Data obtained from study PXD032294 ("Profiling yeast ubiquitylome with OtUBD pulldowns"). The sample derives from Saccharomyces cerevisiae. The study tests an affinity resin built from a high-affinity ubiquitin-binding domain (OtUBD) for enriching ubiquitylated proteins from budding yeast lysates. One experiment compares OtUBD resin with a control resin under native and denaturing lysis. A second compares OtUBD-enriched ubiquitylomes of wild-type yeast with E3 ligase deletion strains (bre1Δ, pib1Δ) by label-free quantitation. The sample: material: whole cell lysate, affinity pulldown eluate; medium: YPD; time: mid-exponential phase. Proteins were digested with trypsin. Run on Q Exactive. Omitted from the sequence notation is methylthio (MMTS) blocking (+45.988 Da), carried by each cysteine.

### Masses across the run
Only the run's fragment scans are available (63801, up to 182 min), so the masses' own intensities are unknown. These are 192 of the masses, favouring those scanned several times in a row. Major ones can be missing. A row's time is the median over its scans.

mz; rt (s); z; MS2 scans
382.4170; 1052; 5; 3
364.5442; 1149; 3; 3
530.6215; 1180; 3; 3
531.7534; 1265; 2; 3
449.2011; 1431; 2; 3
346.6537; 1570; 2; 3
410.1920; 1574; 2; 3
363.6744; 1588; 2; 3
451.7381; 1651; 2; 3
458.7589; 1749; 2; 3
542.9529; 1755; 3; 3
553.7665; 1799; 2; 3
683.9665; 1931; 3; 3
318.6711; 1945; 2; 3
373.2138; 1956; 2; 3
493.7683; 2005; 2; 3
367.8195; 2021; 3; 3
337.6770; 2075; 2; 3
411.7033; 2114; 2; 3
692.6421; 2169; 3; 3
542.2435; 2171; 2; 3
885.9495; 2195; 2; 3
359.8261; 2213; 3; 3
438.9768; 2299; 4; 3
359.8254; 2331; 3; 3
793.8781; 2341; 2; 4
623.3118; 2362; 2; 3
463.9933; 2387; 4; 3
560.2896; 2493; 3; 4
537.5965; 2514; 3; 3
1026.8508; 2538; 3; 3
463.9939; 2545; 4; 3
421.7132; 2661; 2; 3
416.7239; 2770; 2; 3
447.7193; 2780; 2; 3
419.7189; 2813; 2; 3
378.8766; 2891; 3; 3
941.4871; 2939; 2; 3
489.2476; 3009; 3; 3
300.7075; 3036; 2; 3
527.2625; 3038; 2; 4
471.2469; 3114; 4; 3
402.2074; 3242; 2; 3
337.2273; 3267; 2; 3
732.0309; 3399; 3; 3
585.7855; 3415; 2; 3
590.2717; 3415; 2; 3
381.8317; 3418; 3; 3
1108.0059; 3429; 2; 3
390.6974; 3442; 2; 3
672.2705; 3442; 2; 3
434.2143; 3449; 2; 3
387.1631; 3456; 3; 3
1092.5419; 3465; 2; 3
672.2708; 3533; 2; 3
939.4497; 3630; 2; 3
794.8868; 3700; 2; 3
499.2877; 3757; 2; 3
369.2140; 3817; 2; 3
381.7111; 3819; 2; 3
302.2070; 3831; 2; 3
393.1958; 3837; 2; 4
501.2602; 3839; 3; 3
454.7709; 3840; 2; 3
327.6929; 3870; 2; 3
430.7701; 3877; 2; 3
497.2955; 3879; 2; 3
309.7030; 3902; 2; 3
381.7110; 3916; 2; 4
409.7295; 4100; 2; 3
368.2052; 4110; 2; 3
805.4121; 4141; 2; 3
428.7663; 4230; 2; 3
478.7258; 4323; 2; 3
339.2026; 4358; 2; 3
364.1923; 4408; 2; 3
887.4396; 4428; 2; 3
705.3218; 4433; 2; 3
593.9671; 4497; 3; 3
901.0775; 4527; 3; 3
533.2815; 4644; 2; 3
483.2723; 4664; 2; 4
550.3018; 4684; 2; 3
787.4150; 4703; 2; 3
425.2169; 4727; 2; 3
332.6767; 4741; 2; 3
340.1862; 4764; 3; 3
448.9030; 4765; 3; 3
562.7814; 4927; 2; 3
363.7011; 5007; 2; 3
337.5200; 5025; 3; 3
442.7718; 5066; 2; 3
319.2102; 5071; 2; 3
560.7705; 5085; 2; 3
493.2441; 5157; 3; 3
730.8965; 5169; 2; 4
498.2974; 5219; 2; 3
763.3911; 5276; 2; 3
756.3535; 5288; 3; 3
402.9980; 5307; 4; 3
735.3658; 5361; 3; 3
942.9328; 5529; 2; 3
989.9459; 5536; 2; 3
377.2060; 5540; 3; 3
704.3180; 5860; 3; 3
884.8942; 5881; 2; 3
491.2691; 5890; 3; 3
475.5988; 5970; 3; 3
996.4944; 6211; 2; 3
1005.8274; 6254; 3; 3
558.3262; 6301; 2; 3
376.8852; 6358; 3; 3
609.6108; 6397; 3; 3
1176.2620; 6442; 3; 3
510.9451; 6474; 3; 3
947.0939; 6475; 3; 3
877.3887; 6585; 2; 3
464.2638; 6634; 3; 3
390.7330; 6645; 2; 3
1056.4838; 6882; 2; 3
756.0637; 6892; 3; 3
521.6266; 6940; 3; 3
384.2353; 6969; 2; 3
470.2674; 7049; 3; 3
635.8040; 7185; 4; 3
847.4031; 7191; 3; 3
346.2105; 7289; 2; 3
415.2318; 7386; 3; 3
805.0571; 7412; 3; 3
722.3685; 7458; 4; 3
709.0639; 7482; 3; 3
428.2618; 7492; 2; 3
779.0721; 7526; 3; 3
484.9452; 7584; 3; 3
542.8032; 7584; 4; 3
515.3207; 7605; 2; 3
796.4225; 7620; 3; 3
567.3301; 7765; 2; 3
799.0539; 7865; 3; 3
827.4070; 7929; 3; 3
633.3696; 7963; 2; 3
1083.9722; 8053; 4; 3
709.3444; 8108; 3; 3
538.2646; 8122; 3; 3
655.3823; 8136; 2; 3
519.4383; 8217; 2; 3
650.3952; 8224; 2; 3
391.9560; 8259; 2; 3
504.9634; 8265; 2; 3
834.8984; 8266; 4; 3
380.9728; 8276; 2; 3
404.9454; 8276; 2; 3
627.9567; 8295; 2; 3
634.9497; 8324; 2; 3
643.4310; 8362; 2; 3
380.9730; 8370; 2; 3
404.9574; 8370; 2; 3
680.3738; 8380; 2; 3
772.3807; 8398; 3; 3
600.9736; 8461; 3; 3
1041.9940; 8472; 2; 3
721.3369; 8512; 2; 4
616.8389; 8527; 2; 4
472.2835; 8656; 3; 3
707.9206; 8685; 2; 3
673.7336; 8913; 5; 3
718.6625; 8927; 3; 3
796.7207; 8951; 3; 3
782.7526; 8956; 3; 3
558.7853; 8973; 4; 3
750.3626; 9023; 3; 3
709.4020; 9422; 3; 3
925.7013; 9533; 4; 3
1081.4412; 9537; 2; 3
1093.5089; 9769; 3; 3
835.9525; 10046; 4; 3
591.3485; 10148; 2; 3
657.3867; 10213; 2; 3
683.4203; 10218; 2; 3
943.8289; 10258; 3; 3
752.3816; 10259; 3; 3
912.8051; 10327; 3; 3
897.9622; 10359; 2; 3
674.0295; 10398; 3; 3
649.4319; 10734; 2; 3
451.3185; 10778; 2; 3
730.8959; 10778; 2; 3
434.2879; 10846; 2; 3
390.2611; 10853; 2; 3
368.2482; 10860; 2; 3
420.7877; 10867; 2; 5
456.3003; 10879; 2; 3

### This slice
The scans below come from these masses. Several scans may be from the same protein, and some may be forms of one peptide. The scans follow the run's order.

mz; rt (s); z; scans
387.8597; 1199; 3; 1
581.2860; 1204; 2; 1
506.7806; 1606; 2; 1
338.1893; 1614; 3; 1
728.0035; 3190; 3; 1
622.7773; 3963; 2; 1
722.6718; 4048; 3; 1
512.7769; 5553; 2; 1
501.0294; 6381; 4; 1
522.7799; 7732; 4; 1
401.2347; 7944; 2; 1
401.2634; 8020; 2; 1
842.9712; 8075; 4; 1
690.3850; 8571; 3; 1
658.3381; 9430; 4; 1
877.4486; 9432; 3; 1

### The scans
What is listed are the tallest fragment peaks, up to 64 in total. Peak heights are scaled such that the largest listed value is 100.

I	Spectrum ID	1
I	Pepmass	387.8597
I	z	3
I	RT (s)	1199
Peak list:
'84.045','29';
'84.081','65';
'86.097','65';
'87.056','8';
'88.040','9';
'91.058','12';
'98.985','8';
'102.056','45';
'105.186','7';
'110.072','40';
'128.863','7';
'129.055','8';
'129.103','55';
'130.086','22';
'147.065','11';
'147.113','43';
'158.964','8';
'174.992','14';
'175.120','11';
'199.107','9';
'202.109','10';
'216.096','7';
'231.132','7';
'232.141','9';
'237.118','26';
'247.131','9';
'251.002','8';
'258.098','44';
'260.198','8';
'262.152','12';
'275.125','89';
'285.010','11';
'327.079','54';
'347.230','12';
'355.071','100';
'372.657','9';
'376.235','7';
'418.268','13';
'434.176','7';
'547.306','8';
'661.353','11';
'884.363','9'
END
Peptide call: HHPENEASIK (confidence 99%)
Protein: Phosphoglucomutase 2 (PGM2, P37012)
Labelled peaks: E-H2O immonium at 84.045 | K-NH3 immonium at 84.081 | L/I immonium at 86.097 | N immonium at 87.056 | E immonium at 102.056 | H immonium at 110.072 | y1-H2O at 129.103 | y1-NH3 at 130.086 | y1 at 147.113 | a2 at 247.131 | y2 at 260.198 | b2 at 275.125 | y3 at 347.230 | b6²⁺ at 372.657 | y4 at 418.268 | y5 at 547.306 | y6 at 661.353 | b8-H2O at 884.363

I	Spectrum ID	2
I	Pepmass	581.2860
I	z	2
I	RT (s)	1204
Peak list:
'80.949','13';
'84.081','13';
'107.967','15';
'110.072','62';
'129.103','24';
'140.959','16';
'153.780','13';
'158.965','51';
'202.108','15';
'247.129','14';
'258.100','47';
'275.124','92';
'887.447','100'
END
Peptide call: HHPENEASIK (confidence 60%)
Protein: Phosphoglucomutase 2 (PGM2, P37012), if the peptide is right
Labelled peaks: K-NH3 immonium at 84.081 | H immonium at 110.072 | y1-H2O at 129.103 | a2 at 247.129 | b2 at 275.124 | y8 at 887.447

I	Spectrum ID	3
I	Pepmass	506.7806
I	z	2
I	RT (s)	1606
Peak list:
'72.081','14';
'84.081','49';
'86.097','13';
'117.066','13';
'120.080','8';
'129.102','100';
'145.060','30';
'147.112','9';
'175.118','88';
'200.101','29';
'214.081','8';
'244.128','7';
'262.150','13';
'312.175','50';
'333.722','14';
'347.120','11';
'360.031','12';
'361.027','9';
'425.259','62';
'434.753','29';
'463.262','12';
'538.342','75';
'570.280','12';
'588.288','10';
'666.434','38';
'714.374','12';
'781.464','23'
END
Peptide call: SGSDKLIHR (confidence 99%)
Protein: Leu/Val/Ile amino-acid permease (BAP2, P38084)
Labelled peaks: K-NH3 immonium at 84.081 | L/I immonium at 86.097 | a2 at 117.066 | b2 at 145.060 | y1 at 175.118 | b3-H2O at 214.081 | internal DK at 244.128 | y2 at 312.175 | y5²⁺ at 333.722 | b4 at 347.120 | y3 at 425.259 | y7²⁺ at 434.753 | y8²⁺ at 463.262 | y4 at 538.342 | b6-H2O at 570.280 | y5 at 666.434 | y6 at 781.464

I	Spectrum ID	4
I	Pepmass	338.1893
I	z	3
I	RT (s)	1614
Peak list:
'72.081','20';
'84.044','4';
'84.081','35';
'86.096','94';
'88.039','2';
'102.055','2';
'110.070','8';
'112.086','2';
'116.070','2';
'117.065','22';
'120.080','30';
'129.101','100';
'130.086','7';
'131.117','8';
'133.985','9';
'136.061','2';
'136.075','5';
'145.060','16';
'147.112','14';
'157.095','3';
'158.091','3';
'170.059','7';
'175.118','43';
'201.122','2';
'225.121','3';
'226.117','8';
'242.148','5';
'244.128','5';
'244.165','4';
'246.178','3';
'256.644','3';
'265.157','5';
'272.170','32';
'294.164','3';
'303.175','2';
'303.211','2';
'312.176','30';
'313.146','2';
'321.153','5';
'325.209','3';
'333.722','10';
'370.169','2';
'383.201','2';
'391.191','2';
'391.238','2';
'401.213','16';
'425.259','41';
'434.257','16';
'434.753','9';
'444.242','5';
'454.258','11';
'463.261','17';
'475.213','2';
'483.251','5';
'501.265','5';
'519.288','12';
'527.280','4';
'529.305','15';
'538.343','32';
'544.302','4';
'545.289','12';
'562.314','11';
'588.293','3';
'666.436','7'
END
Same neutral mass as scan 3, at another charge and at about the same time. Recurring here: scan 3's y1, y2, y3, y4, y5, y5²⁺, y7²⁺ and y8²⁺.
Peptide call: SGSDKLIHR (confidence 99%)
Protein: Leu/Val/Ile amino-acid permease (BAP2, P38084)
Labelled peaks: K-NH3 immonium at 84.081 | L/I immonium at 86.096 | D immonium at 88.039 | H immonium at 110.070 | R-NH3 immonium at 112.086 | a2 at 117.065 | b2 at 145.060 | y1-NH3 at 158.091 | y1 at 175.118 | internal DK at 244.128 | y2-H2O at 294.164 | y2 at 312.176 | y5-NH3²⁺ at 325.209 | y5²⁺ at 333.722 | y6²⁺ at 391.238 | y3 at 425.259 | y7²⁺ at 434.753 | internal SDKL at 444.242 | y8-H2O²⁺ at 454.258 | y8²⁺ at 463.261 | b5 at 475.213 | y4 at 538.343 | b6 at 588.293 | y5 at 666.436

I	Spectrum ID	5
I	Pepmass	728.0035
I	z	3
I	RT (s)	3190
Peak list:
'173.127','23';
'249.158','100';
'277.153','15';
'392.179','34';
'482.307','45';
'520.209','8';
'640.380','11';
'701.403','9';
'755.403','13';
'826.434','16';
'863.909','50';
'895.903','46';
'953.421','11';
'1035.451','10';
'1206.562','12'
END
Peptide call: IYDPELM[Oxidation]RQEDEENKEK (confidence 60%)
Protein: Leu/Val/Ile amino-acid permease (BAP2, P38084), if the peptide is right
Labelled peaks: a2 at 249.158 | b2 at 277.153 | b3 at 392.179 | y14²⁺ at 895.903 | y15²⁺ at 953.421

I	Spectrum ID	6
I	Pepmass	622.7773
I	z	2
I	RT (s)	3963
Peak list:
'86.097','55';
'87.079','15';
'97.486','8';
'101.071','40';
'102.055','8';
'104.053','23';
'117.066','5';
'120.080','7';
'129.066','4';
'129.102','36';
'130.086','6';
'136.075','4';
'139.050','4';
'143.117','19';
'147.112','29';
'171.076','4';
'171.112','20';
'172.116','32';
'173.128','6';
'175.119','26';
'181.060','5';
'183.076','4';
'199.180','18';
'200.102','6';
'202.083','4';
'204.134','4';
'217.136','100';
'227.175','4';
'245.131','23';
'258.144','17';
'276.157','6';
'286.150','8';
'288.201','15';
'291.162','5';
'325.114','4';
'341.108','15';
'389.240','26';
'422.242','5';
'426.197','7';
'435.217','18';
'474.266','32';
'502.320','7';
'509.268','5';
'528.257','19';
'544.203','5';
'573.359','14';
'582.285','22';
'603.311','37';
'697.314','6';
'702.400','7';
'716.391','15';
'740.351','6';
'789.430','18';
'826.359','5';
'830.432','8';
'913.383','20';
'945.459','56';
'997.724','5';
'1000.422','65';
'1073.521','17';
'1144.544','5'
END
Peptide call: MLSSEDFGSSGK (confidence 99%)
Protein: Leu/Val/Ile amino-acid permease (BAP2, P38084)
Labelled peaks: L/I immonium at 86.097 | E immonium at 102.055 | M immonium at 104.053 | F immonium at 120.080 | y1-H2O at 129.102 | y1-NH3 at 130.086 | y1 at 147.112 | y2 at 204.134 | a2 at 217.136 | b2 at 245.131 | y3 at 291.162 | y5 at 435.217 | y6 at 582.285 | y7 at 697.314 | y8 at 826.359 | y9 at 913.383 | y10 at 1000.422

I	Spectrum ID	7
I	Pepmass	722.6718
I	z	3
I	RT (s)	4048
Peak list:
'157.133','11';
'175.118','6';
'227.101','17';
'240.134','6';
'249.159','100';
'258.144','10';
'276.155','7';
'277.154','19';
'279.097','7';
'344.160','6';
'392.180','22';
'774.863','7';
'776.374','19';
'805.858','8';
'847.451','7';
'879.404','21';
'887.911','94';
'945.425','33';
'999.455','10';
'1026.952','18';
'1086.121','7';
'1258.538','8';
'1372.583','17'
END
Peptide call: IYDPELMRQEDEENKEK (confidence 90%)
Protein: Leu/Val/Ile amino-acid permease (BAP2, P38084)
Labelled peaks: internal PE at 227.101 | a2 at 249.159 | y2-H2O at 258.144 | y2 at 276.155 | b2 at 277.154 | internal YD at 279.097 | b3 at 392.180 | y12²⁺ at 774.863 | y6 at 776.374 | y14-NH3²⁺ at 879.404 | y14²⁺ at 887.911 | y15²⁺ at 945.425 | y16²⁺ at 1026.952

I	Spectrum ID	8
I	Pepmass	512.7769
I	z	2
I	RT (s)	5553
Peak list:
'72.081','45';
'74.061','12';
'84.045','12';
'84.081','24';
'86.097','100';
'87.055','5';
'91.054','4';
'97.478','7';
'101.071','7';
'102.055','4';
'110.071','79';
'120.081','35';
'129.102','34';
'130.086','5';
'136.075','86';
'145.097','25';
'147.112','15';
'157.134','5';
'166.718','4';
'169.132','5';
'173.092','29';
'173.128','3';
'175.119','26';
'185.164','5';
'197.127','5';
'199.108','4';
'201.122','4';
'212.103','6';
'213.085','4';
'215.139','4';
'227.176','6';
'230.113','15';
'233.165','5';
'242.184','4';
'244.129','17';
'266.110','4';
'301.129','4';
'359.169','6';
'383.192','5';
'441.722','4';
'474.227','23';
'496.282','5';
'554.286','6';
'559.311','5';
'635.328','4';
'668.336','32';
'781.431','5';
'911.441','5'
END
Peptide call: TAALPNFYK (confidence 95%)
Protein: Phospholipid-transporting ATPase accessory subunit CRF1 (YNR048W, P53740)
Labelled peaks: a1 at 74.061 | K-NH3 immonium at 84.081 | L/I immonium at 86.097 | N immonium at 87.055 | F immonium at 120.081 | y1-H2O at 129.102 | y1-NH3 at 130.086 | Y immonium at 136.075 | a2 at 145.097 | y1 at 147.112 | b2 at 173.092 | internal PN at 212.103 | b3 at 244.129 | internal PNF at 359.169 | y5 at 668.336

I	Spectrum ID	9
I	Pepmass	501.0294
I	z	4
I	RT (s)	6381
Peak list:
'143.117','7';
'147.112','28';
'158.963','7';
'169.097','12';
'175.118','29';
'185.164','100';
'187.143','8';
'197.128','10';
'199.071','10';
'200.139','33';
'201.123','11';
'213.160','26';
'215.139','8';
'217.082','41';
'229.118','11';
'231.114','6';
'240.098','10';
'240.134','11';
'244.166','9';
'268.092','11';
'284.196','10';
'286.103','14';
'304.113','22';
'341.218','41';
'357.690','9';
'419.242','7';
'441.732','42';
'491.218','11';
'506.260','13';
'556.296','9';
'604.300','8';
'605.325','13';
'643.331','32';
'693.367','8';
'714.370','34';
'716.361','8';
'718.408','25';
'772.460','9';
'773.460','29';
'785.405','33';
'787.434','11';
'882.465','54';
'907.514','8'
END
Peptide call: LVIGQHGLLSTPAASHIMR (confidence 90%)
Protein: Phosphoglucomutase 2 (PGM2, P37012)
Labelled peaks: internal PA at 169.097 | y1 at 175.118 | a2 at 185.164 | internal LS at 201.123 | b2 at 213.160 | internal PAA at 240.134 | internal GLL at 284.196 | y6²⁺ at 357.690 | y3 at 419.242 | y8²⁺ at 441.732 | y4 at 556.296 | y5 at 643.331 | y6 at 714.370 | y7 at 785.405 | y8 at 882.465

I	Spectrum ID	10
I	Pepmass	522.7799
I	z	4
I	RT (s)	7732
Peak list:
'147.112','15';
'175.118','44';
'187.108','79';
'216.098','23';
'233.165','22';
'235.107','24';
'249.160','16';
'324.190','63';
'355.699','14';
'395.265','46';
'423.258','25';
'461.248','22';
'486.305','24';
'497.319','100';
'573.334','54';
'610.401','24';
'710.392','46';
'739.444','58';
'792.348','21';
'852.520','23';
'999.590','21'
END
Peptide call: DVDKSESLSQFLEIPRPK (confidence 90%)
Protein: Factor arrest protein 11 (FAR11, P53917)
Labelled peaks: y1 at 147.112 | a2 at 187.108 | internal SQ at 216.098 | y4²⁺ at 249.160 | y4 at 497.319 | y5 at 610.401 | y6 at 739.444 | y7 at 852.520 | y8 at 999.590

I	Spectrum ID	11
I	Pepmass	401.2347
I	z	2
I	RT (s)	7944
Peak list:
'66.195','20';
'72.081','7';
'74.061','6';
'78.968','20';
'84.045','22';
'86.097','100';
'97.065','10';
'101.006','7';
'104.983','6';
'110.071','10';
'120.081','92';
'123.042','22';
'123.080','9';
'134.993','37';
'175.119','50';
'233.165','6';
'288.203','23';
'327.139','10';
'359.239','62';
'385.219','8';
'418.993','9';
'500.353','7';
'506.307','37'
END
Peptide call: [Gln->pyro-Glu]-QALFALR (confidence 98%)
Protein: N-terminal acetyltransferase A complex catalytic subunit ARD1 (ARD1, P07347)
Labelled peaks: a1 at 84.045 | L/I immonium at 86.097 | F immonium at 120.081 | y1 at 175.119 | y2 at 288.203 | y3 at 359.239 | y4 at 506.307

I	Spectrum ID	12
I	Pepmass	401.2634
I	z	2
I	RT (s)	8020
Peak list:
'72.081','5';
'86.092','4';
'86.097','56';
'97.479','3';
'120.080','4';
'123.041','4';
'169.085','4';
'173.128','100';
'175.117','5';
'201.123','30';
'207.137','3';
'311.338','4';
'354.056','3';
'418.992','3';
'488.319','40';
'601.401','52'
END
Peptide call: SLLSLLR (confidence 90%)
Protein: Telomere length regulator protein RIF1 (RIF1, P29539)
Labelled peaks: L/I immonium at 86.097 | a2 at 173.128 | y1 at 175.117 | b2 at 201.123 | y4 at 488.319 | y5 at 601.401

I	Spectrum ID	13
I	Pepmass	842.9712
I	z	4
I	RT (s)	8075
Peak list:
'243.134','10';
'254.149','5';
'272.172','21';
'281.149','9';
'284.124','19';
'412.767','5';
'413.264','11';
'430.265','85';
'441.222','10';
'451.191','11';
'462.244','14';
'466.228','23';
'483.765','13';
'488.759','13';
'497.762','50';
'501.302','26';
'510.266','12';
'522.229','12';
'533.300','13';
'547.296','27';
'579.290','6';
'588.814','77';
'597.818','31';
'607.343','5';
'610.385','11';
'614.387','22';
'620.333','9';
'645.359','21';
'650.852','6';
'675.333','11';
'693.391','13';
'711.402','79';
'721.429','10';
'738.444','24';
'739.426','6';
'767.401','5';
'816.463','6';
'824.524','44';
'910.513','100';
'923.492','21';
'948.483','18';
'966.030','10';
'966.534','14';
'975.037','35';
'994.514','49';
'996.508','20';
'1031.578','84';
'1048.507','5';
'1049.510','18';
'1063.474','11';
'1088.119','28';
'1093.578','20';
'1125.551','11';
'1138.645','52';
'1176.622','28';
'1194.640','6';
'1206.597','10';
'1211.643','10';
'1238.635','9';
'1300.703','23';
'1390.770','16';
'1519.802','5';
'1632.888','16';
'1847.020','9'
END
Peptide call: none found

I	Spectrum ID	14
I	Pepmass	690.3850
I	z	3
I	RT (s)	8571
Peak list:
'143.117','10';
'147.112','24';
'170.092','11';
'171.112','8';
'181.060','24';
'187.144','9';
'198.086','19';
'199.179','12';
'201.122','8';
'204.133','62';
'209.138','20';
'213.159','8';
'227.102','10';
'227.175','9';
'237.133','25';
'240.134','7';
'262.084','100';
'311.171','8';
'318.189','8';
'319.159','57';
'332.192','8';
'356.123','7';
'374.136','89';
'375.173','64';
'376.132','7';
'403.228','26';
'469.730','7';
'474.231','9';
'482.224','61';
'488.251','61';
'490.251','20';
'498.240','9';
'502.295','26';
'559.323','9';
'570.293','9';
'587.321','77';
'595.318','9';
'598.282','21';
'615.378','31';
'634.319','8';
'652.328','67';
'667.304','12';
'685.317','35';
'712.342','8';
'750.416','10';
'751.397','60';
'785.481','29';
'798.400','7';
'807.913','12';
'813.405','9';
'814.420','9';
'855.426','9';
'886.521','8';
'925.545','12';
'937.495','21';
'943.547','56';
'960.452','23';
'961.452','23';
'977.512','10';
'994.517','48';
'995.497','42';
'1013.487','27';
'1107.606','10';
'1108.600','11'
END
Peptide call: HVVMMSLGTGIGTGLLVANAK (confidence 90%)
Protein: Leu/Val/Ile amino-acid permease (BAP2, P38084) (or a close relative)
Labelled peaks: y1 at 147.112 | y2-NH3 at 201.122 | a2 at 209.138 | b2 at 237.133 | b3-H2O at 318.189 | y3 at 332.192 | y4 at 403.228 | b9-H2O²⁺ at 469.730 | b10-H2O²⁺ at 498.240 | y5 at 502.295 | b5 at 598.282 | y6 at 615.378 | b6-H2O at 667.304 | b6 at 685.317 | y8 at 785.481 | b7 at 798.400 | b8 at 855.426 | y9 at 886.521 | y10-H2O at 925.545 | y10 at 943.547 | b10 at 1013.487

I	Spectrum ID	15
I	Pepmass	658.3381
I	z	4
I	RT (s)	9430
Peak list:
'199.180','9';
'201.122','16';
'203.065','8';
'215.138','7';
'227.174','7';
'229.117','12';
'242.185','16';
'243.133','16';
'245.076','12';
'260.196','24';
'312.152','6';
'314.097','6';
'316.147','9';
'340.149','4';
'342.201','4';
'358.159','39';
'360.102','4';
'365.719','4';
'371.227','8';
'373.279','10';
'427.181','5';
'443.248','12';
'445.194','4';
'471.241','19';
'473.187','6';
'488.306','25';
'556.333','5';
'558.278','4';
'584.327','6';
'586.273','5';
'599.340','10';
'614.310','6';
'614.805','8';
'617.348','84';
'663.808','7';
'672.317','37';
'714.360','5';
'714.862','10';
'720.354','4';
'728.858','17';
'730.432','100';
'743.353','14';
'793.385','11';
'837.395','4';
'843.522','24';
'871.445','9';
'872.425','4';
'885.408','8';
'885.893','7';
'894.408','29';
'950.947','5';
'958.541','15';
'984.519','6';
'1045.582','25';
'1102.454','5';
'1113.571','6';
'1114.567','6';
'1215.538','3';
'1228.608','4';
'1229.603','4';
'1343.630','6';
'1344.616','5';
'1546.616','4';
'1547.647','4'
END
Peptide call: LKENEEKLEDDLESDLLEDIIK (confidence 99%)
Protein: N-terminal acetyltransferase A complex catalytic subunit ARD1 (ARD1, P07347)
Labelled peaks: internal LL-CO at 199.180 | internal DL-CO at 201.122 | internal SD at 203.065 | internal LE-CO at 215.138 | internal LL at 227.174 | internal DL at 229.117 | b2 at 242.185 | internal LE at 243.133 | internal ED at 245.076 | y2 at 260.196 | internal SDL at 316.147 | internal LED-H2O at 340.149 | internal DLL at 342.201 | internal LED at 358.159 | internal EDD at 360.102 | y6²⁺ at 365.719 | b3 at 371.227 | y3 at 373.279 | internal DLES at 445.194 | internal DLLE at 471.241 | internal LEDD at 473.187 | y4 at 488.306 | y5-H2O at 599.340 | b5 at 614.310 | b10²⁺ at 614.805 | y5 at 617.348 | b11-NH3²⁺ at 663.808 | b11²⁺ at 672.317 | b12²⁺ at 728.858 | y6 at 730.432 | b6 at 743.353 | b13²⁺ at 793.385 | y7 at 843.522 | b7 at 871.445 | b15-H2O²⁺ at 885.408 | b15-NH3²⁺ at 885.893 | b15²⁺ at 894.408 | b16²⁺ at 950.947 | y8 at 958.541 | y9 at 1045.582 | b9 at 1113.571 | b9 iso1 at 1114.567 | b10 at 1228.608 | b10 iso1 at 1229.603 | b11 at 1343.630

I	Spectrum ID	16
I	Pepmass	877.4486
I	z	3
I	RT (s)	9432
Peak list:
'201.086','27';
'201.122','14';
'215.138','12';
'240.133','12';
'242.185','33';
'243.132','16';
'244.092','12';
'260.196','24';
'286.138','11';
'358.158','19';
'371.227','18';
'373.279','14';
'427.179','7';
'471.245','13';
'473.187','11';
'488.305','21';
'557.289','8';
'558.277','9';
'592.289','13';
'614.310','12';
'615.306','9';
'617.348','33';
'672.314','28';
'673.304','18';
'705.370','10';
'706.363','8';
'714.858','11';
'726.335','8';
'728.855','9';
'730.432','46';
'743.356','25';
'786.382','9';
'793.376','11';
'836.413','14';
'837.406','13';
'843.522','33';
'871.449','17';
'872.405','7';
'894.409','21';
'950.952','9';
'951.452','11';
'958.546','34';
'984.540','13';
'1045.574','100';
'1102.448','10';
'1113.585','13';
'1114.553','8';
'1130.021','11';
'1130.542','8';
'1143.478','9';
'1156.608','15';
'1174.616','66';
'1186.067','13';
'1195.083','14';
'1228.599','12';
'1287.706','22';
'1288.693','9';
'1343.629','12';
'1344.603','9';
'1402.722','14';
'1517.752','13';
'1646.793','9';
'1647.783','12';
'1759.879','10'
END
The same neutral mass as scan 15, at another charge and at about the same time. The peaks in common include scan 15's y2, y3, y4, y5, y6, y7, y8 and y9.
Peptide call: LKENEEKLEDDLESDLLEDIIK (confidence 99%)
Protein: N-terminal acetyltransferase A complex catalytic subunit ARD1 (ARD1, P07347)
Labelled peaks: internal LE-CO at 215.138 | b2 at 242.185 | internal LE at 243.132 | internal EN at 244.092 | y2 at 260.196 | internal LED at 358.158 | b3 at 371.227 | y3 at 373.279 | internal DLLE at 471.245 | internal LEDD at 473.187 | y4 at 488.305 | b9²⁺ at 557.289 | b5 at 614.310 | y5 at 617.348 | b11²⁺ at 672.314 | b6-NH3 at 726.335 | b12²⁺ at 728.855 | y6 at 730.432 | b6 at 743.356 | b13²⁺ at 793.376 | y7 at 843.522 | b7 at 871.449 | b15²⁺ at 894.409 | b16²⁺ at 950.952 | b16²⁺ iso1 at 951.452 | y8 at 958.546 | b8 at 984.540 | y9 at 1045.574 | b9 at 1113.585 | y19²⁺ at 1130.542 | y10-H2O at 1156.608 | y10 at 1174.616 | b20²⁺ at 1186.067 | y20²⁺ at 1195.083 | b10 at 1228.599 | y11 at 1287.706 | b11 at 1343.629 | y12 at 1402.722 | y13 at 1517.752 | y14 at 1646.793 | y14 iso1 at 1647.783 | y15 at 1759.879

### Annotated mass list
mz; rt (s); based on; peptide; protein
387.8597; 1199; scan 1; HHPENEASIK; PGM2
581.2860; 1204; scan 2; HHPENEASIK (uncertain); PGM2, if the peptide is right
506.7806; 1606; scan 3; SGSDKLIHR; BAP2
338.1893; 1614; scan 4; SGSDKLIHR; BAP2
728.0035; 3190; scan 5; IYDPELM[Oxidation]RQEDEENKEK (uncertain); BAP2, if the peptide is right
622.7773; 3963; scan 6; MLSSEDFGSSGK; BAP2
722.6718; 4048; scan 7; IYDPELMRQEDEENKEK; BAP2
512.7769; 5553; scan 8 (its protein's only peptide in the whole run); TAALPNFYK; YNR048W (rests on one peptide)
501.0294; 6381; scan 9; LVIGQHGLLSTPAASHIMR; PGM2
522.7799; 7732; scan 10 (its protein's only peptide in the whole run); DVDKSESLSQFLEIPRPK; FAR11 (rests on one peptide)
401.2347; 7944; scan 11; [Gln->pyro-Glu]-QALFALR; ARD1
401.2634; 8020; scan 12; SLLSLLR; RIF1
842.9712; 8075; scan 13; unassigned; -
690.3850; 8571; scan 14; HVVMMSLGTGIGTGLLVANAK; BAP2 (or a close relative)
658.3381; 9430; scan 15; LKENEEKLEDDLESDLLEDIIK; ARD1
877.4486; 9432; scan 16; LKENEEKLEDDLESDLLEDIIK; ARD1

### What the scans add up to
- Scans 1 and 9: 2 peptides of Phosphoglucomutase 2 (PGM2, P37012). These scans cover residues 86-104 and 410-419 of its 569 residues. Scan 2 may belong here too.
- Scans 3, 4, 6, 7 and 14: 4 peptides of Leu/Val/Ile amino-acid permease (BAP2, P38084). These scans cover residues 1-12, 45-53, 99-119 and 578-594 of its 609 residues. 1 of the peptides could also come from a close relative. Scan 5 may belong here too.
- Scans 11, 15 and 16: 2 peptides of N-terminal acetyltransferase A complex catalytic subunit ARD1 (ARD1, P07347). These scans cover residues 136-142 and 209-230 of its 238 residues.